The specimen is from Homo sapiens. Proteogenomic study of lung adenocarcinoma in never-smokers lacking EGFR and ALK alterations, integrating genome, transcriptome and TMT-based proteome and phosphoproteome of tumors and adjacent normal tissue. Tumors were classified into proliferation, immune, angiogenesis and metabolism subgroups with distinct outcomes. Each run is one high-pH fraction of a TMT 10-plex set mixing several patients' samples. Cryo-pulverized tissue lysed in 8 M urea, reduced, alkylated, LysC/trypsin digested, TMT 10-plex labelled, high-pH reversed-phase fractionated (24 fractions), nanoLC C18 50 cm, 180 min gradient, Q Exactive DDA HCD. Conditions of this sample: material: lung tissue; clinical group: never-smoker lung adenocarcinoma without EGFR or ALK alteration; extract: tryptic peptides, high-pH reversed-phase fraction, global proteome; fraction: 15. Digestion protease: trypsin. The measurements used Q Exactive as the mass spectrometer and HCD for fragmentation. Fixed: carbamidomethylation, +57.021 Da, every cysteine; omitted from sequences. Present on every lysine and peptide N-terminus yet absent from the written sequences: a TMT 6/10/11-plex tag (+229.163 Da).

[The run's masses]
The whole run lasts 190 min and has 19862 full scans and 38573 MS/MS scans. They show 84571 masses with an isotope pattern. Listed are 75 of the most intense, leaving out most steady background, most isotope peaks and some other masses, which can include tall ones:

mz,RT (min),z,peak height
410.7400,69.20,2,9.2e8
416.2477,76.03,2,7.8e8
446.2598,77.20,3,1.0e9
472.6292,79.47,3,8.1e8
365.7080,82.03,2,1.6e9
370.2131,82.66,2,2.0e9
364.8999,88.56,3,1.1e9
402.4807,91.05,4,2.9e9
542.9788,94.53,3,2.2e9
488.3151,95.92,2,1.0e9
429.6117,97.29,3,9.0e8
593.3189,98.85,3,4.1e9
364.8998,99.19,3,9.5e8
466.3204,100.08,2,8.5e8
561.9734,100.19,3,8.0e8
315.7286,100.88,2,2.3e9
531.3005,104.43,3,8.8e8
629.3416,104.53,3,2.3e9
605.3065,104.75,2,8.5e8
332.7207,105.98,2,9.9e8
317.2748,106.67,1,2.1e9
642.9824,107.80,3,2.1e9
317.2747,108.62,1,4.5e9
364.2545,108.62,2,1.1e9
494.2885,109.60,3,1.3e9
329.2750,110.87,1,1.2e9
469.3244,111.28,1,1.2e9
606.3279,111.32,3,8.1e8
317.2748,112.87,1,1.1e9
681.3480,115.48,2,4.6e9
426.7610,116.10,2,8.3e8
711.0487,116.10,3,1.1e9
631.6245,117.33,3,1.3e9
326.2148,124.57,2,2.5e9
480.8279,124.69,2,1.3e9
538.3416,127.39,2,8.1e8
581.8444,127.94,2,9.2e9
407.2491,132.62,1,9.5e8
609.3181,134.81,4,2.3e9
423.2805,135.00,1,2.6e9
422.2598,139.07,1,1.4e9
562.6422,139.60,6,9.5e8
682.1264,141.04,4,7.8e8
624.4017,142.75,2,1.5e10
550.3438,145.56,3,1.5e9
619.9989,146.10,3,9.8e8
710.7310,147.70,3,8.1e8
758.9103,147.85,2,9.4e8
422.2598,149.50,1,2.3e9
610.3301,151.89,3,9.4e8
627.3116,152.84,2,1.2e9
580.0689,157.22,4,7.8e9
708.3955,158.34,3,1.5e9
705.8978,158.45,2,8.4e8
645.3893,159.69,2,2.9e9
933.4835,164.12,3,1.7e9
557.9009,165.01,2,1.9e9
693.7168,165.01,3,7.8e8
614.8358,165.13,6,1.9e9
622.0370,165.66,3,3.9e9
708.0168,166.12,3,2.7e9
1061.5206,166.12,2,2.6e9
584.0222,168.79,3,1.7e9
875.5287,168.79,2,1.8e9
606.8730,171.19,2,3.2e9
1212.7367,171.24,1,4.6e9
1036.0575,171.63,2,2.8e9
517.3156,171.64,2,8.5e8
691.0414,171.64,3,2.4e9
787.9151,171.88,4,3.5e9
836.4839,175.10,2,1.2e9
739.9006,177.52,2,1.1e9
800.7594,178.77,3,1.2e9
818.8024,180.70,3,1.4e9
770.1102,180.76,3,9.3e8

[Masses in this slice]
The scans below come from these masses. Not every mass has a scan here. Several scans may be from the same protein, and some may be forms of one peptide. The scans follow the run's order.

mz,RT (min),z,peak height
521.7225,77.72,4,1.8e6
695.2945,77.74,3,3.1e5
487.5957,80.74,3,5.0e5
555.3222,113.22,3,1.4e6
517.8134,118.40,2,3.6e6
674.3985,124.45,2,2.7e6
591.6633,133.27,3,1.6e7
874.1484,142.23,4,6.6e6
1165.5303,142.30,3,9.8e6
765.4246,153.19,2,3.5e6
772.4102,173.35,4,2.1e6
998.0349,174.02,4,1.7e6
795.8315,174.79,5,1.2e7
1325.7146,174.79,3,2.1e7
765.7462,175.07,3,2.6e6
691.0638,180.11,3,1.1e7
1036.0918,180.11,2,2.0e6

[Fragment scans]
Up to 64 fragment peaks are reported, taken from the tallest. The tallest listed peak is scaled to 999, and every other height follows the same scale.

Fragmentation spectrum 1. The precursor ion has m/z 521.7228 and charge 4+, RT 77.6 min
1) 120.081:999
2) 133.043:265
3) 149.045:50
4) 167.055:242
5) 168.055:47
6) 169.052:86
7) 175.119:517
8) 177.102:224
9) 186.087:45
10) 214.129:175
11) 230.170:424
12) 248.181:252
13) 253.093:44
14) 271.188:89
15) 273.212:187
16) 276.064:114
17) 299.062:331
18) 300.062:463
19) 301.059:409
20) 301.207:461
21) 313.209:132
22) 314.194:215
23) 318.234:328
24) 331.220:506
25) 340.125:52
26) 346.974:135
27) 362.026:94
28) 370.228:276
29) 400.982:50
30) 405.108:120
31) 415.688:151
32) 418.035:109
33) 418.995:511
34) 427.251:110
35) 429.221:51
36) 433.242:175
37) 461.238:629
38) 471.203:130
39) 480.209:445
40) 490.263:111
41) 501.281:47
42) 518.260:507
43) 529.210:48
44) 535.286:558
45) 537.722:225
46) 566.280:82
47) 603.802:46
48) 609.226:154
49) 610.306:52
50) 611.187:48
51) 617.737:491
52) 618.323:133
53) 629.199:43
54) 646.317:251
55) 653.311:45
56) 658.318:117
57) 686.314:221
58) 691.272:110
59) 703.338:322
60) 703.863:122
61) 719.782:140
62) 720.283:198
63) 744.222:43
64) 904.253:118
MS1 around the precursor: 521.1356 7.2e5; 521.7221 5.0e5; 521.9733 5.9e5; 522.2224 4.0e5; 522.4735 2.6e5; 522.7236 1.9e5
Fragment matches: y1 +R (175.119); y2 +R (331.220); y6²⁺ (415.688); y7²⁺ +E (480.209); y8²⁺ +D (537.722); y9²⁺ +C (617.737); y10²⁺ +F (691.272); y11²⁺ +G (719.782); b1 +A (301.207); b2 +C (461.238); b3 +G (518.260); b4 +Q (646.317); b5 +G (703.338); y2-H2O (313.209); y2-NH3 (314.194); y3-NH3 (429.221); y4-NH3 (566.280); y5-NH3 (653.311); y7-H2O²⁺ (471.203); y8-NH3²⁺ (529.210); y9-NH3²⁺ (609.226); b5-NH3 (686.314); a1 (273.212); a2 (433.242); a3 (490.263); a4 (618.323); int(GQ) (186.087); int(HD) (253.093); int(CD) (276.064); int(SHD) (340.125); int(CDE) (405.108); Imm-F (120.081); Imm-C(cam) (133.043); cleaved tag (230.170); y11²⁺+i (720.283)
First choice: ACGQGFCDECSHDRR (prob. 0.99)
Source protein: Zinc finger FYVE domain-containing protein 1 (ZFYVE1, Q9HBF4)

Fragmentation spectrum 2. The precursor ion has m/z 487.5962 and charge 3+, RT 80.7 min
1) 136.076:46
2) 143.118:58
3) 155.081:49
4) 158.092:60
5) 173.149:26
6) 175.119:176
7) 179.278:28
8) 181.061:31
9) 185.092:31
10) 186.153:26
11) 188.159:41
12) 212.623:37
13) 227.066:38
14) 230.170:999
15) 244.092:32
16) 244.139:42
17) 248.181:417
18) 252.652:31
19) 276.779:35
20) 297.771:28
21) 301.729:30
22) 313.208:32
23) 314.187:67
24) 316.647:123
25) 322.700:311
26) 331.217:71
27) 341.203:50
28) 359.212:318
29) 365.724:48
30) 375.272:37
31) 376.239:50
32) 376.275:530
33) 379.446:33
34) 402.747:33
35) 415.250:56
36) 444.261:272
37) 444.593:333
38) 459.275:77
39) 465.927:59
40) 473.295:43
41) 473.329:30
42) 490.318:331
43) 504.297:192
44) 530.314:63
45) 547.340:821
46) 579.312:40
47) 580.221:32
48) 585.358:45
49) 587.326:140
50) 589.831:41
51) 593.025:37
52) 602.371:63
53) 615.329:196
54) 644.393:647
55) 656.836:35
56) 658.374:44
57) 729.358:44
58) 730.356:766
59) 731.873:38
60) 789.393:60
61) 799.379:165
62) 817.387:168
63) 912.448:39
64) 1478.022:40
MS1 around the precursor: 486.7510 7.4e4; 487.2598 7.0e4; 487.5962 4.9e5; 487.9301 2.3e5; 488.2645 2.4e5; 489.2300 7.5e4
Fragment matches: y1 +K (376.275); y2 +N (490.318); y3 +G (547.340); y4 +P (644.393); y4²⁺ (322.700); b1 +E (359.212); b3 +QQ (615.329); b4 +D (730.356); b5 +S (817.387); y2-NH3 (473.295); y3-NH3 (530.314); y4-NH3²⁺ (314.187); b5-H2O (799.379); a1 (331.217); a2 (459.275); a5 (789.393); int(PG) (155.081); int(SP) (185.092); int(QD) (244.092); cleaved tag (230.170)
First choice: EQQDSPGNK (prob. 0.99)
Source protein: Alpha-2-antiplasmin (SERPINF2, P08697)

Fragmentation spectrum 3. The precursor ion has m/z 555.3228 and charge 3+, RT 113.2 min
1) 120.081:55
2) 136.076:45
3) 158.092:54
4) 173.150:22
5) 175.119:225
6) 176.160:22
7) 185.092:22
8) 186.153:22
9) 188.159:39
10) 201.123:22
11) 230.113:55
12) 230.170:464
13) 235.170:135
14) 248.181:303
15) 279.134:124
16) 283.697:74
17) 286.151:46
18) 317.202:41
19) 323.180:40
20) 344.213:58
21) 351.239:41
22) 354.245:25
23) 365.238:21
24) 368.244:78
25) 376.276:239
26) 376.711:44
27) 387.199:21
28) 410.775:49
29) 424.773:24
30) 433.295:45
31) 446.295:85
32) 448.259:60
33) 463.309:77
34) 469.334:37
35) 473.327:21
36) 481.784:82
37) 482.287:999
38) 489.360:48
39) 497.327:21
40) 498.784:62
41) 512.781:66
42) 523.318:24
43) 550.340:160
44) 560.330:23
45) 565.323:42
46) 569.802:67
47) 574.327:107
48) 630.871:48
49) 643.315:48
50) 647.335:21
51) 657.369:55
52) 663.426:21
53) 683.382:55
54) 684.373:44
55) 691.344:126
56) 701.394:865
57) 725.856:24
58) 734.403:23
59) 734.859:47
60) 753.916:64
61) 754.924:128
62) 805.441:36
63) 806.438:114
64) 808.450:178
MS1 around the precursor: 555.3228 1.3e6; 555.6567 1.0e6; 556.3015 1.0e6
Fragment matches: y1 +R (175.119); y6 (701.394); b1 +N (344.213); b2²⁺ +K (351.239); b3²⁺ +F (424.773); b4²⁺ +D (482.287); b6²⁺ +PS (574.327); b7²⁺ +L (630.871); y1-NH3 (158.092); y2-NH3 (286.151); y3-NH3 (387.199); y6-H2O (683.382); y6-NH3 (684.373); b6-H2O²⁺ (565.323); int(PS) (185.092); int(SL) (201.123); int(TQ) (230.113); Imm-F (120.081); cleaved tag (230.170)
First choice: NKFDPSLTQR (prob. 0.99)
Source protein: Alpha-2-antiplasmin (SERPINF2, P08697)

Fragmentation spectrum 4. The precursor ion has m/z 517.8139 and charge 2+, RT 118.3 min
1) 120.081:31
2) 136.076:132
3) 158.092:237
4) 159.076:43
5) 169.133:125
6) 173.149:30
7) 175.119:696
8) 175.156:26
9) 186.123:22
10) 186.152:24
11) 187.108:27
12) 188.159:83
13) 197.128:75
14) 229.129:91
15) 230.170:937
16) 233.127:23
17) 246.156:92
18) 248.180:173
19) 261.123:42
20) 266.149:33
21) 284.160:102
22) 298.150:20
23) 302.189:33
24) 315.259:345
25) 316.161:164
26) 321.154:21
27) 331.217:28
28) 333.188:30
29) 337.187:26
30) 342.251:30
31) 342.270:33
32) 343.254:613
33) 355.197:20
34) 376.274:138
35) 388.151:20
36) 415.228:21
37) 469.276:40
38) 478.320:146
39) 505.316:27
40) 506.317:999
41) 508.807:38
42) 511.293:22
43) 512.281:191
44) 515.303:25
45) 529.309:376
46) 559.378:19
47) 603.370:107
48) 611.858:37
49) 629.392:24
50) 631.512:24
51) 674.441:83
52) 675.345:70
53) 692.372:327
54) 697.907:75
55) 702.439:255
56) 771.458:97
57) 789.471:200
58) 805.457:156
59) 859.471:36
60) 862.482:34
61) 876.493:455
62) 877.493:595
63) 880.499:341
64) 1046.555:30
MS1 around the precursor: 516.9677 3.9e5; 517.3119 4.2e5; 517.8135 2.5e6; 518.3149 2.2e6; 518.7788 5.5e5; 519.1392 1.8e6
Fragment matches: y1 +R (175.119); y2 +A (246.156); y3 +S (333.188); y5 +PV (529.309); y6 +Y (692.372); b1 +L (343.254); b2 +Y (506.317); b3 +P (603.370); b4 +V (702.439); b5 +S (789.471); y1-NH3 (158.092); y2-NH3 (229.129); y3-NH3 (316.161); y4-NH3 (415.228); y5-H2O (511.293); y5-NH3 (512.281); y6-NH3 (675.345); b5-H2O (771.458); a1 (315.259); a2 (478.320); a4 (674.441); prec-H2O²⁺ (508.807); int(SA) (159.076); int(PV-CO) (169.133); int(VS) (187.108); int(PV) (197.128); int(YP-CO) (233.127); int(YP) (261.123); int(PVS-H2O) (266.149); int(PVS) (284.160); int(PVSA) (355.197); Imm-Y (136.076); cleaved tag (230.170)
First choice: LYPVSAR (prob. 0.99)
Source protein: V-type proton ATPase subunit S1 (ATP6AP1, Q15904)

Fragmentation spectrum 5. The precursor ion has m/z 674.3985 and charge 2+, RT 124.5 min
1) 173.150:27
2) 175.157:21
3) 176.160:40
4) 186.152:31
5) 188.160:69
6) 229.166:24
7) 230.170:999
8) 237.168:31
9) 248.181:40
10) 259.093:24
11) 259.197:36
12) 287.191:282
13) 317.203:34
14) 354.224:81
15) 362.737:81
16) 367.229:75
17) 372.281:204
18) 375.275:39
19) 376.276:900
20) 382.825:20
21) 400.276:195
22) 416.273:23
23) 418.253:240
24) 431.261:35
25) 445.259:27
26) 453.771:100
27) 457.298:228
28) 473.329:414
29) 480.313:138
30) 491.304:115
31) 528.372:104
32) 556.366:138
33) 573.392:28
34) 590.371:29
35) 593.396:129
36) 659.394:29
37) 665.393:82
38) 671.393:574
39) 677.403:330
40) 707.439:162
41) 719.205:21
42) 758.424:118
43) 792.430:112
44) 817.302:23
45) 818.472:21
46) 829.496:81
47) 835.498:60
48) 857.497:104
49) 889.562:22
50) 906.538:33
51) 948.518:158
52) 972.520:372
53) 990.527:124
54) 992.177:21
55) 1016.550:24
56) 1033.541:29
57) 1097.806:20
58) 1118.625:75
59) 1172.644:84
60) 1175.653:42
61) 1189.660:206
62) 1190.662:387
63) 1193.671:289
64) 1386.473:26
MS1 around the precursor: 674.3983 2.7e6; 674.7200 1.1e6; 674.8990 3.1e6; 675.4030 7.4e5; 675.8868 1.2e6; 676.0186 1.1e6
Fragment matches: y1 +K (376.276); y2 +D (491.304); y3 +V (590.371); y4 +S (677.403); y5 +D (792.430); y7 +GV (948.518); b1 +G (287.191); b2 +L (400.276); b3 +G (457.298); b4 +V (556.366); b5 +D (671.393); b6 +S (758.424); b7 +V (857.497); b8 +D (972.520); y4-H2O (659.394); a1 (259.197); a2 (372.281); a4 (528.372); a7 (829.496); prec-H2O²⁺ (665.393); cleaved tag (230.170)
First choice: GLGVDSVDK (prob. 0.99)
Source protein: Cytoplasmic 60S subunit biogenesis factor ZNF622 (ZNF622, Q969S3)

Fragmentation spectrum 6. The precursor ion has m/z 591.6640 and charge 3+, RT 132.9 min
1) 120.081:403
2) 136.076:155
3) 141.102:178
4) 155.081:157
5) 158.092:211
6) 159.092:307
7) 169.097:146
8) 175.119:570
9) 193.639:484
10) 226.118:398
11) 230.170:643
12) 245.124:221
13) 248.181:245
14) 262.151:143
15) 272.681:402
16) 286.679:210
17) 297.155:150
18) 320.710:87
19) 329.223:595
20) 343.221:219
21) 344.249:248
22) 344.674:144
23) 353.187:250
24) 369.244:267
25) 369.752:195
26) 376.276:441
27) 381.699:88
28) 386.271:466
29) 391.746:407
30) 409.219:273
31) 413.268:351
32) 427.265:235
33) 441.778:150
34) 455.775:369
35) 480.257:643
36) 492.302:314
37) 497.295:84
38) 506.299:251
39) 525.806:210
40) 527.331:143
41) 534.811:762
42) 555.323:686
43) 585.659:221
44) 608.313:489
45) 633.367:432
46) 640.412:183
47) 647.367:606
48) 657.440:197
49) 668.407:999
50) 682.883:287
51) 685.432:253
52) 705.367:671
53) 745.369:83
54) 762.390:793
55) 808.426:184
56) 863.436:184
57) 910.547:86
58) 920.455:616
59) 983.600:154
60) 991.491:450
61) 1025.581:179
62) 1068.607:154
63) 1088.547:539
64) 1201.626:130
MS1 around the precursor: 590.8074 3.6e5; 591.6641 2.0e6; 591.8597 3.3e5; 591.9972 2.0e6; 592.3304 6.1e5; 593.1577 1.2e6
Fragment matches: y1 +R (175.119); y2 +S (262.151); y3 +F (409.219); y4 +A (480.257); y5 +Q (608.313); y6 +P (705.367); y6²⁺ (353.187); y7 +G (762.390); y7²⁺ (381.699); y8 +T (863.436); y9 +G (920.455); y10 +A (991.491); y11 +P (1088.547); y12 +L (1201.626); b1 +R (386.271); b1²⁺ (193.639); b2²⁺ +W (286.679); b3 +L (685.432); b3²⁺ (343.221); b4²⁺ +P (391.746); b5²⁺ +A (427.265); b6 +G (910.547); b6²⁺ (455.775); b7²⁺ +T (506.299); b8 +G (1068.607); b8²⁺ (534.811); b10²⁺ +PQ (647.367); b11²⁺ +A (682.883); y1-NH3 (158.092); y2-NH3 (245.124); y6-NH3²⁺ (344.674); y7-NH3 (745.369); b2-NH3 (555.323); b3-NH3 (668.407); b7-H2O²⁺ (497.295); b8-H2O²⁺ (525.806); a3 (657.440); prec-H2O³⁺ (585.659); int(PA-CO) (141.102); int(GP) (155.081); int(PA) (169.097); int(PQ) (226.118); int(PQA) (297.155); Imm-F (120.081); Imm-W (159.092); cleaved tag (230.170)
First choice: RWLPAGTGPQAFSR (prob. 0.99)
Source protein: Vasodilator-stimulated phosphoprotein (VASP, P50552)

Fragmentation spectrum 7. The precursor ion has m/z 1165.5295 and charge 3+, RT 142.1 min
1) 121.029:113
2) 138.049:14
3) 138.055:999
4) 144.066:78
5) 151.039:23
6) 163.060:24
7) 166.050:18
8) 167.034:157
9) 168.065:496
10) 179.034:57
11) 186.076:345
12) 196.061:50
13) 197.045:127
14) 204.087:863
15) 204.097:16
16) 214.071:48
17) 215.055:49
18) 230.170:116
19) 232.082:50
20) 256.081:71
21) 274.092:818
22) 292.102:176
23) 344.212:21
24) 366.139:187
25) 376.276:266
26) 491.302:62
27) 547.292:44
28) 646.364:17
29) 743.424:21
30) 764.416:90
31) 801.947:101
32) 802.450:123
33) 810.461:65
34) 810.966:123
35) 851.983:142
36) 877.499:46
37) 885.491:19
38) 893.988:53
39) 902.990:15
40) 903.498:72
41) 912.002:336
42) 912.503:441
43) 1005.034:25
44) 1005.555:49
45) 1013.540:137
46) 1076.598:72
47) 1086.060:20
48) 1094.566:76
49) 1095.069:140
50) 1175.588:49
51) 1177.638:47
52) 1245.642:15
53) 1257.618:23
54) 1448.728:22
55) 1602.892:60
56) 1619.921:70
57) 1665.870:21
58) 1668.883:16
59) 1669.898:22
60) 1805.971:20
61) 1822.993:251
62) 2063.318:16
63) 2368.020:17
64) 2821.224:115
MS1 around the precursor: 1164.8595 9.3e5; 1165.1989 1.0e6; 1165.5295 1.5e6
Fragment matches: y1 +K (376.276); y2 +D (491.302); y4 +CI (764.416); y5 +I (877.499); y6 +Q (1005.555); y7 +A (1076.598); y8 +T (1177.638); b1 +N (344.212); b5 (743.424); HexNAc fragment (138.055); HexNAc fragment (144.066); HexNAc-2H2O (168.065); HexNAc-H2O (186.076); HexNAc (204.087); NeuAc-H2O (274.092); NeuAc (292.102); HexHexNAc (366.139); Y0²⁺ (810.461); Y1²⁺ (912.002); Y2²⁺ (1013.540); Y3²⁺ (1094.566); Y4²⁺ (1175.588); Y0 (1619.921); Y1 (1822.993); cleaved tag (230.170); Y0²⁺+i (810.966); Y1²⁺+i (912.503); Y3²⁺+i (1095.069)
First choice: N(+1872.65)VTAQICIDK at M+2 (prob. 0.90)
Source protein: Collagen alpha-1(VI) chain (COL6A1, P12109)

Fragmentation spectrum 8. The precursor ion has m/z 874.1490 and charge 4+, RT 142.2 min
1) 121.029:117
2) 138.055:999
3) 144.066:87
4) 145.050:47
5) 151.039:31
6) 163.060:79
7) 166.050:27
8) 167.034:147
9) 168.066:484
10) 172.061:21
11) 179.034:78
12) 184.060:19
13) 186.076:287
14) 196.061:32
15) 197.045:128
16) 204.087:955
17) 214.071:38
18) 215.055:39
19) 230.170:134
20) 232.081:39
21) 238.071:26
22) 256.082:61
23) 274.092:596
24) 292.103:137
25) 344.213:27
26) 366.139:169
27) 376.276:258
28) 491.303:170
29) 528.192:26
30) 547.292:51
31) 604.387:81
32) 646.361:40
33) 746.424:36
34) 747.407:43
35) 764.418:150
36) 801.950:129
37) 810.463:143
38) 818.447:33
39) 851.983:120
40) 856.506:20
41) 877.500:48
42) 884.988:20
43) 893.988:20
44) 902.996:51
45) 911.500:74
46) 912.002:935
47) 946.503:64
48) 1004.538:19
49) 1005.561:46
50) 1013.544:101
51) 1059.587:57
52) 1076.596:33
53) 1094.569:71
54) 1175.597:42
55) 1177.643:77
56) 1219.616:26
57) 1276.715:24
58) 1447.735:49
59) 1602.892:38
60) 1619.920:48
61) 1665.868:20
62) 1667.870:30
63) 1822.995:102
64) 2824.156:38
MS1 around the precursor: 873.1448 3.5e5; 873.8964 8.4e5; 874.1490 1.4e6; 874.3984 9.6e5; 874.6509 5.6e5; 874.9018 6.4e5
Fragment matches: y1 +K (376.276); y2 +D (491.303); y3 +I (604.387); y4 +C (764.418); y5 +I (877.500); y6 +Q (1005.561); y7 +A (1076.596); y8 +T (1177.643); y9 +V (1276.715); b1 +N (344.213); b6 (856.506); HexNAc fragment (138.055); HexNAc fragment (144.066); HexNAc-2H2O (168.066); HexNAc-H2O (186.076); HexNAc (204.087); NeuAc-H2O (274.092); NeuAc (292.103); HexHexNAc (366.139); Hex2HexNAc (528.192); Y0²⁺ (810.463); Y1²⁺ (912.002); Y2²⁺ (1013.544); Y3²⁺ (1094.569); Y4²⁺ (1175.597); Y0 (1619.920); Y1 (1822.995); cleaved tag (230.170)
First choice: N(+1872.65)VTAQICIDK at M+1 (prob. 0.90)
Source protein: Collagen alpha-1(VI) chain (COL6A1, P12109)

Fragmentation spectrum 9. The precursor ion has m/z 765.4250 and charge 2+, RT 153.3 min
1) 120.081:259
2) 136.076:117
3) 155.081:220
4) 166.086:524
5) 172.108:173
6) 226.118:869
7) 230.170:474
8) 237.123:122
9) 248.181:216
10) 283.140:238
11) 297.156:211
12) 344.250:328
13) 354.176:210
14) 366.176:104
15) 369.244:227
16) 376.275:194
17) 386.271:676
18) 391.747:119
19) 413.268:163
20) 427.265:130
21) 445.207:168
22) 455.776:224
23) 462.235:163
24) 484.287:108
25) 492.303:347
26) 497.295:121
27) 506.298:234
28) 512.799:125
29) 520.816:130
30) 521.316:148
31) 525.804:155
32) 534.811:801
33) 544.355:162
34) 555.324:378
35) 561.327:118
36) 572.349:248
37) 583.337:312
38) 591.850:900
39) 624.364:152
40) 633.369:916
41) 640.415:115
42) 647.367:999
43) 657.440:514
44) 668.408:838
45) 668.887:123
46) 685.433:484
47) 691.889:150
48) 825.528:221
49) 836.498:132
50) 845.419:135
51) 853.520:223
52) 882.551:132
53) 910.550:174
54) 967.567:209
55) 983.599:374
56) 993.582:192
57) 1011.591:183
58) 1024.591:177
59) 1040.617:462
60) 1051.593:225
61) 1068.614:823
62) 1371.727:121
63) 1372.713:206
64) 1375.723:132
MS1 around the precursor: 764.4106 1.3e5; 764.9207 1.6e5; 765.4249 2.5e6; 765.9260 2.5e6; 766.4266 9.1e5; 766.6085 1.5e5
Against scan 6, this peptide measures about 243.13 Da lighter. Shared peaks include scan 6's b1, b3, b6, b6²⁺, b7²⁺, b8, b8²⁺ and b10²⁺. Moved by the same mass: that scan's y3 to 166.086 (y1 here), y4 to 237.123 (y2 here), y6 to 462.235 (y4 here), y11 to 845.419 (y9 here).
Fragment matches: y1 +F (166.086); y2 +A (237.123); y4 +PQ (462.235); y9 (845.419); b1 +R (386.271); b2 +W (572.349); b3 +L (685.433); b5 +PA (853.520); b6 +G (910.550); b6²⁺ (455.776); b7 +T (1011.591); b7²⁺ (506.298); b8 +G (1068.614); b8²⁺ (534.811); b9²⁺ +P (583.337); b10²⁺ +Q (647.367); y4-NH3 (445.207); b2-NH3 (555.324); b3-NH3 (668.408); b5-NH3 (836.498); b7-H2O (993.582); b7-H2O²⁺ (497.295); b8-NH3 (1051.593); b8-H2O²⁺ (525.804); a2 (544.355); a3 (657.440); a5 (825.528); a6 (882.551); a7 (983.599); a8 (1040.617); int(GP) (155.081); int(PQ) (226.118); int(GPQ) (283.140); int(PQA) (297.156); int(GPQA) (354.176); Imm-F (120.081); cleaved tag (230.170)
First choice: RWLPAGTGPQAF (prob. 0.99)
Source protein: Vasodilator-stimulated phosphoprotein (VASP, P50552)

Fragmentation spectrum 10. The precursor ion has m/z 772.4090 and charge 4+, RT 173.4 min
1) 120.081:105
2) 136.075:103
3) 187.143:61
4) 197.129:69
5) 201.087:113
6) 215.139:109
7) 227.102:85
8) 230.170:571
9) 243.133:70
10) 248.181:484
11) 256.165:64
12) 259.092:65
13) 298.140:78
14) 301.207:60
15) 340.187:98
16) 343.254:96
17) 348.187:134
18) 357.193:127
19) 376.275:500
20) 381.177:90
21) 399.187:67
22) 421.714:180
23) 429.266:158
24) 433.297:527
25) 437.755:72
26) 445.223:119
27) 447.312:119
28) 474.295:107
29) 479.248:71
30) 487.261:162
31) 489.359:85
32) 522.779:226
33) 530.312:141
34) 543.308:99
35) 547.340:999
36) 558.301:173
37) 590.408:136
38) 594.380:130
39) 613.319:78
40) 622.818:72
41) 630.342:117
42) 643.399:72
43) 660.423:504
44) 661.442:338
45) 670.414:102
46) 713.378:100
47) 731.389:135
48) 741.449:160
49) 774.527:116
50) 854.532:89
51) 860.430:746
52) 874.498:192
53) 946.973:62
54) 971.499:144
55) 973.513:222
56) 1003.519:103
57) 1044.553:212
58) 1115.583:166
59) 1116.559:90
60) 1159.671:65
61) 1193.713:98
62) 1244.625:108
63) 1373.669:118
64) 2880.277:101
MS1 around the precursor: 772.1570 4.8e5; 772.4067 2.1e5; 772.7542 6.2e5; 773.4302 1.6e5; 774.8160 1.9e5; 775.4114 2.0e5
Fragment matches: y1 +K (376.275); y2 +G (433.297); y3 +N (547.340); y4 +I (660.423); b1 +A (301.207); b2 +Q (429.266); b3 +N (543.308); b4 +S (630.342); b5 +T (731.389); b6 +E (860.430); b7 +L (973.513); b8 +A (1044.553); b9 +A (1115.583); b10 +E (1244.625); b11 +E (1373.669); y3-NH3 (530.312); y4-NH3 (643.399); b4-NH3 (613.319); b5-H2O (713.378); int(TL-CO) (187.143); int(TL-H2O) (197.129); int(AE) (201.087); int(TL) (215.139); int(EL) (243.133); int(LAA) (256.165); int(EE) (259.092); Imm-Y (136.075); cleaved tag (230.170)
First choice: AQNSTELAAEEYTLM(+15.99)SIDTIINGK (prob. 0.90)
Source protein: Glutamate--cysteine ligase catalytic subunit (GCLC, P48506)

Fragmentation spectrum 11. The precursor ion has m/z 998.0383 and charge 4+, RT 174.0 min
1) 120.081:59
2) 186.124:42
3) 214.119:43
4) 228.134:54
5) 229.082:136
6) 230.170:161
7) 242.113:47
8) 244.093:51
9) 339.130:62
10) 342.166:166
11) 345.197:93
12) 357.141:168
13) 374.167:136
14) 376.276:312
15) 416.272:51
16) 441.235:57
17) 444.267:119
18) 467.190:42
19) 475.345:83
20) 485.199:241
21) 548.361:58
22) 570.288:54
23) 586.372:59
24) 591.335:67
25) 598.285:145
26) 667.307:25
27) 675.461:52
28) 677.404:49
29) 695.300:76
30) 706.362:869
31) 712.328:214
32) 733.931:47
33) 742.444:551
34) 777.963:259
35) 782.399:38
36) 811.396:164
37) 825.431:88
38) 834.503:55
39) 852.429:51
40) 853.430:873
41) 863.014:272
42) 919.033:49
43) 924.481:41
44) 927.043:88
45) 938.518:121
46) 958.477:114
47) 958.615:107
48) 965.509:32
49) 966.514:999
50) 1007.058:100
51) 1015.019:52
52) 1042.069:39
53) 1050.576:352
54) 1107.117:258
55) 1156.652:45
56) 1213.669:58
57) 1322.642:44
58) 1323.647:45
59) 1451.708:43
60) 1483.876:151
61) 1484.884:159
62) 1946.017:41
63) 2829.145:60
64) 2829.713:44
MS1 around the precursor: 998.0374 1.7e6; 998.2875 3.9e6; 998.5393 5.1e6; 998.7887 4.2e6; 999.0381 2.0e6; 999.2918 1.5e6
Fragment matches: y1 +K (376.276); y2 +V (475.345); y4 +SL (675.461); y7 +P(+15.99)GL (958.615); y9²⁺ +GR (586.372); y12 +PSQ (1483.876); y12²⁺ (742.444); y13²⁺ +A (777.963); y14²⁺ +L (834.503); y15²⁺ +G (863.014); y16²⁺ +Q (927.043); y17²⁺ +C (1007.058); y18²⁺ +S (1050.576); y19²⁺ +I (1107.117); y20²⁺ +V (1156.652); y21²⁺ +N (1213.669); b1 +D (345.197); b2 +V (444.267); b3 +F (591.335); b4 +D (706.362); b5 +F (853.430); b6 +I (966.514); b10 (1322.642); y12-NH3²⁺ (733.931); y18-NH3²⁺ (1042.069); a2 (416.272); a5 (825.431); a6 (938.518); int(NV-CO) (186.124); int(NV) (214.119); int(LN) (228.134); int(PGS) (242.113); int(DQ) (244.093); int(PGSD) (357.141); int(PGSDQ) (485.199); int(PGSDQL) (598.285); Imm-F (120.081); cleaved tag (230.170); b10+i (1323.647); y12+i (1484.884)
First choice: DVFDFIPGSDQLNVISCQGLAPSQGRP(+15.99)GLSLVK (prob. 0.70)
Source protein: Collagen alpha-1(VI) chain (COL6A1, P12109), if the peptide is right

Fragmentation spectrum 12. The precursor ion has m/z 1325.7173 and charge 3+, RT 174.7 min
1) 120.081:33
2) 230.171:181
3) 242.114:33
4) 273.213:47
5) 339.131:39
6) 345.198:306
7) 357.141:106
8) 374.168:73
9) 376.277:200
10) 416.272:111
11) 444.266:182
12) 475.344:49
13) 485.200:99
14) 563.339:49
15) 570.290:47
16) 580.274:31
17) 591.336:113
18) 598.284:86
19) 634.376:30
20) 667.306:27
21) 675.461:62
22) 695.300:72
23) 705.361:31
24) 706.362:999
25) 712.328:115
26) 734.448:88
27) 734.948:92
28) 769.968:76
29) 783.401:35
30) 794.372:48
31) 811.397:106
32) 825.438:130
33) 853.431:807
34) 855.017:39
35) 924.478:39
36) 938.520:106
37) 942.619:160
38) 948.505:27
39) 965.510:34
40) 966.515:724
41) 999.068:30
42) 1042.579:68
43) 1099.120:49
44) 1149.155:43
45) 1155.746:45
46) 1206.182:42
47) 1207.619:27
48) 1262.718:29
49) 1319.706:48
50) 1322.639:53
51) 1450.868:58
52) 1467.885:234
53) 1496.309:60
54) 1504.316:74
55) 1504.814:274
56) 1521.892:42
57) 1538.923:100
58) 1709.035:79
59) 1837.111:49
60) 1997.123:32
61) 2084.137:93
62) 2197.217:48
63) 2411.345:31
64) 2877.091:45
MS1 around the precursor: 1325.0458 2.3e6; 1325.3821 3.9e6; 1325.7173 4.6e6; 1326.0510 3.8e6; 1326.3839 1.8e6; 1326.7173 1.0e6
Fragment matches: y1 +K (376.277); y2 +V (475.344); y4 +SL (675.461); y7 +PGL (942.619); y9 +GR (1155.746); y12 +PSQ (1467.885); y12²⁺ (734.448); y13 +A (1538.923); y13²⁺ (769.968); y15 +GL (1709.035); y15²⁺ (855.017); y17 +CQ (1997.123); y17²⁺ (999.068); y18 +S (2084.137); y18²⁺ (1042.579); y19 +I (2197.217); y19²⁺ (1099.120); y27²⁺ (1504.316); b1 +D (345.198); b2 +V (444.266); b3 +F (591.336); b4 +D (706.362); b5 +F (853.431); b6 +I (966.515); b9 +PGS (1207.619); b10 +D (1322.639); y12-NH3 (1450.868); y13-NH3 (1521.892); b6-H2O (948.505); a2 (416.272); a3 (563.339); a5 (825.438); a6 (938.520); int(PGS) (242.114); int(PGSD) (357.141); int(PGSDQ) (485.200); int(PGSDQL) (598.284); Imm-F (120.081); cleaved tag (230.171); y12²⁺+i (734.948); y27²⁺+i (1504.814)
First choice: DVFDFIPGSDQLNVISCQGLAPSQGRPGLSLVK at M+2 (prob. 0.80); else DVFDFIPGSDQLN(+0.98)VISCQGLAPSQGRPGLSLVK at M+1 (prob. 0.15)
The 1 Da shift has two readings: isotope or deamidation.
Source protein: Collagen alpha-1(VI) chain (COL6A1, P12109)

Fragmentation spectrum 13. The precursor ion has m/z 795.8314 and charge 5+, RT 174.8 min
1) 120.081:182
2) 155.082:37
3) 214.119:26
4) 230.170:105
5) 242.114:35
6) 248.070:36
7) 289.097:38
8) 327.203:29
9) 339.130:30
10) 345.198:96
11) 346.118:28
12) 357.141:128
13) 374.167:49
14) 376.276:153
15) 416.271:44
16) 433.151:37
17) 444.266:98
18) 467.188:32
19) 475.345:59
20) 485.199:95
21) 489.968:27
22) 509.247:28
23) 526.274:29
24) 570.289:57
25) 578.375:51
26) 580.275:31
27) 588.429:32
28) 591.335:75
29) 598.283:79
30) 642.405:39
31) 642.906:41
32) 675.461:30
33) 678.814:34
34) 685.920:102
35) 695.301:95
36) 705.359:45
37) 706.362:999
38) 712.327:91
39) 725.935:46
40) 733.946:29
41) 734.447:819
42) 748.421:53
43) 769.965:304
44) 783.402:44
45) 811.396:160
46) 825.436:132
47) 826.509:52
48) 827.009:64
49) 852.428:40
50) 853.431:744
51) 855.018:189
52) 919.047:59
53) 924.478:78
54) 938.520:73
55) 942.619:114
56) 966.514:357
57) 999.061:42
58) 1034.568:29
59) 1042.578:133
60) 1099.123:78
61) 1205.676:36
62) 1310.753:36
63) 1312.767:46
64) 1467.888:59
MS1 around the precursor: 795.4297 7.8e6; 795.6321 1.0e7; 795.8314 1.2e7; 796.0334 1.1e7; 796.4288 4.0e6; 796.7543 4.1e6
Fragment matches: y1 +K (376.276); y2 +V (475.345); y3 +L (588.429); y4 +S (675.461); y7 +PGL (942.619); y9²⁺ +GR (578.375); y10²⁺ +Q (642.405); y11²⁺ +S (685.920); y12 +P (1467.888); y12²⁺ (734.447); y12³⁺ (489.968); y13²⁺ +A (769.965); y14²⁺ +L (826.509); y15²⁺ +G (855.018); y16²⁺ +Q (919.047); y17²⁺ +C (999.061); y18²⁺ +S (1042.578); y19²⁺ +I (1099.123); y21²⁺ +NV (1205.676); b1 +D (345.198); b2 +V (444.266); b3 +F (591.335); b4 +D (706.362); b5 +F (853.431); b6 +I (966.514); y12-NH3²⁺ (725.935); a2 (416.271); a5 (825.436); a6 (938.520); int(PG) (155.082); int(NV) (214.119); int(PGS) (242.114); int(SC) (248.070); int(CQ) (289.097); int(LNV) (327.203); int(CQG) (346.118); int(PGSD) (357.141); int(SCQG) (433.151); int(PGSDQ) (485.199); int(PSQGR) (526.274); int(PGSDQL) (598.283); Imm-F (120.081); cleaved tag (230.170); y10²⁺+i (642.906); y14²⁺+i (827.009)
First choice: DVFDFIPGSDQLNVISCQGLAPSQGRPGLSLVK at M+2 (prob. 0.98)
Source protein: Collagen alpha-1(VI) chain (COL6A1, P12109)

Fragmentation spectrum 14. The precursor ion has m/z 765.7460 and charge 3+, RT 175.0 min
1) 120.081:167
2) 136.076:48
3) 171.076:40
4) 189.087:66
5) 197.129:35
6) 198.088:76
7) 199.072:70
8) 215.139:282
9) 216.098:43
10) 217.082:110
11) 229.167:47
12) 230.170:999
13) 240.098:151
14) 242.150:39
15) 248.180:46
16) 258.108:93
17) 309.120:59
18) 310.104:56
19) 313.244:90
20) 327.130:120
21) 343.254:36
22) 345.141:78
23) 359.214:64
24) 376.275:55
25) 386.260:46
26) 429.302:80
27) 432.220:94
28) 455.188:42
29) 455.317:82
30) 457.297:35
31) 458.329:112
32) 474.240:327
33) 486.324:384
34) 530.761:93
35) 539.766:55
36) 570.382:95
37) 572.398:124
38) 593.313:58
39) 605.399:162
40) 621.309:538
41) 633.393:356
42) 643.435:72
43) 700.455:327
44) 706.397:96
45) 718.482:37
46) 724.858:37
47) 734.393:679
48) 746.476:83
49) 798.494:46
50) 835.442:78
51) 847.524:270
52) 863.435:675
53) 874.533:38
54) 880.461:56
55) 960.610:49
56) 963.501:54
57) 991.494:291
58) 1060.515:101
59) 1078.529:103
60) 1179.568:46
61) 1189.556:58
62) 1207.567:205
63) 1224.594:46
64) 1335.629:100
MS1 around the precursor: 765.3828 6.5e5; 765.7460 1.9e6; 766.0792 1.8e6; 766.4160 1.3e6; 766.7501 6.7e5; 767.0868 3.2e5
Fragment matches: y2 +PV (215.139); y3 +K (572.398); y4 +A (643.435); y5 +G (700.455); y6 +F (847.524); y7 +L (960.610); b1 +E (359.214); b2 +D (474.240); b3 +F (621.309); b4 +L (734.393); b5 +E (863.435); b6 +Q (991.494); b7 +S (1078.529); b8 +E (1207.567); b9 +Q (1335.629); y2-H2O (197.129); b7-H2O (1060.515); b8-H2O (1189.556); a3 (593.313); a4 (706.397); a5 (835.442); a6 (963.501); a8 (1179.568); int(SE-CO) (189.087); int(QS-H2O) (198.088); int(SE-H2O) (199.072); int(QS) (216.098); int(SE) (217.082); int(EQ-H2O) (240.098); int(QL) (242.150); int(EQ) (258.108); int(EQS-H2O) (327.130); int(EQS) (345.141); int(AK) (429.302); int(KP) (455.317); int(GAK) (486.324); int(FGAK) (633.393); Imm-F (120.081); cleaved tag (230.170)
First choice: EDFLEQSEQLFGAKPV (prob. 0.99)
Source protein: Alpha-2-antiplasmin (SERPINF2, P08697)

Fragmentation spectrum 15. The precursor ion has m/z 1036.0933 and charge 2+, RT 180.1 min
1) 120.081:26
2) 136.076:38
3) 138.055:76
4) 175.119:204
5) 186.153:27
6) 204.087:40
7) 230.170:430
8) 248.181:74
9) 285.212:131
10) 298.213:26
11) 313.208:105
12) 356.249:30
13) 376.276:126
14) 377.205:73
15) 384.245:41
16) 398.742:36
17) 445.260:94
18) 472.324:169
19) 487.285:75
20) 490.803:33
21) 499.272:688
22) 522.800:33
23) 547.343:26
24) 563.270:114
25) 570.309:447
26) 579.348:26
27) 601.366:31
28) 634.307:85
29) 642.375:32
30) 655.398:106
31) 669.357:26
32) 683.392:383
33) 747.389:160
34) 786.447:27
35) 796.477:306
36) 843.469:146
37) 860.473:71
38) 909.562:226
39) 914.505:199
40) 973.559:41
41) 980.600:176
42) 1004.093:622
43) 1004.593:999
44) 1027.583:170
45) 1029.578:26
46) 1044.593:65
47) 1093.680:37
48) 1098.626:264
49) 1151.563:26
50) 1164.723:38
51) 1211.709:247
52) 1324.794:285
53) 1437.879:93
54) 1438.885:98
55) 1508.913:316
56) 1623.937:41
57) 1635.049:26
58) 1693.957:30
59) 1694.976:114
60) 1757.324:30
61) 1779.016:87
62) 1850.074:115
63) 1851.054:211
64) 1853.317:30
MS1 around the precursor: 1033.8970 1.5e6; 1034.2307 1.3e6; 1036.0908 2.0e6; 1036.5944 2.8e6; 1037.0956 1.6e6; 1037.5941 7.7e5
Fragment matches: y1 +R (175.119); y4 +LLA (472.324); y5 +E (601.366); y7 +GQ (786.447); y8 +G (843.469); y9 +A (914.505); y10 +I (1027.583); y11 +A (1098.626); y12 +L (1211.709); y13 +I (1324.794); y14 +I (1437.879); y15 +A (1508.913); y16 +D (1623.937); y17 +A (1694.976); b1 +M(+15.99) (377.205); b3 +AD (563.270); b4 +A (634.307); b5 +I (747.389); b6 +I (860.473); b7 +L (973.559); b8 +A (1044.593); b2-CH4SO (384.245); b3-CH4SO (499.272); b4-CH4SO (570.309); b5-CH4SO (683.392); b6-CH4SO (796.477); b7-CH4SO (909.562); b8-CH4SO (980.600); b9-CH4SO (1093.680); b10-CH4SO (1164.723); prec-CH4SO²⁺ (1004.093); int(AII) (298.213); cleaved tag (230.170); prec-CH4SO²⁺+i (1004.593); y14+i (1438.885)
First choice: M(+15.99)ADAIILAIAGGQELLAR (prob. 0.99)
Source protein: Protein transport protein Sec31A (SEC31A, O94979)

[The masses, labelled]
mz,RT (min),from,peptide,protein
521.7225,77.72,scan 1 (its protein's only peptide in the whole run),ACGQGFCDECSHDRR,ZFYVE1 (rests on one peptide)
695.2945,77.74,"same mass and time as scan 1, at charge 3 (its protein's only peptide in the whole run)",ACGQGFCDECSHDRR,ZFYVE1 (rests on one peptide)
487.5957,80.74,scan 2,EQQDSPGNK,SERPINF2
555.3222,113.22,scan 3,NKFDPSLTQR,SERPINF2
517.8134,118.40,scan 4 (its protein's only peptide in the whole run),LYPVSAR,ATP6AP1 (rests on one peptide)
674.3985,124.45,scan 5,GLGVDSVDK,ZNF622
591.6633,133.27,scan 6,RWLPAGTGPQAFSR,VASP
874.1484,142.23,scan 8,N(+1872.65)VTAQICIDK at M+1,COL6A1
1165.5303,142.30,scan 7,N(+1872.65)VTAQICIDK at M+2,COL6A1
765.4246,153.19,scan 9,RWLPAGTGPQAF,VASP
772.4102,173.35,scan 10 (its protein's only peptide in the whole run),AQNSTELAAEEYTLM(+15.99)SIDTIINGK,GCLC (rests on one peptide)
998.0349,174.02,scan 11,DVFDFIPGSDQLNVISCQGLAPSQGRP(+15.99)GLSLVK (uncertain),"COL6A1, if the peptide is right"
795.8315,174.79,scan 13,DVFDFIPGSDQLNVISCQGLAPSQGRPGLSLVK at M+2,COL6A1
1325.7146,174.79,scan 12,DVFDFIPGSDQLNVISCQGLAPSQGRPGLSLVK at M+2 (uncertain),COL6A1
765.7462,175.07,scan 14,EDFLEQSEQLFGAKPV,SERPINF2
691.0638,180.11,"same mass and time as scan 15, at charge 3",M(+15.99)ADAIILAIAGGQELLAR,SEC31A
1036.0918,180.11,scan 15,M(+15.99)ADAIILAIAGGQELLAR,SEC31A

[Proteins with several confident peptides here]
- Scans 2, 3 and 14: 3 peptides of Alpha-2-antiplasmin (SERPINF2, P08697). These scans cover residues 176-191, 243-252 and 446-454 of its 491 residues.
- Scans 6 and 9: 2 peptides of Vasodilator-stimulated phosphoprotein (VASP, P50552). These scans cover residues 22-35 of its 380 residues.
- Scans 7, 8, 12 and 13: 2 peptides of Collagen alpha-1(VI) chain (COL6A1, P12109). These scans cover residues 758-790 and 804-813 of its 1028 residues. Scan 11 may belong here too.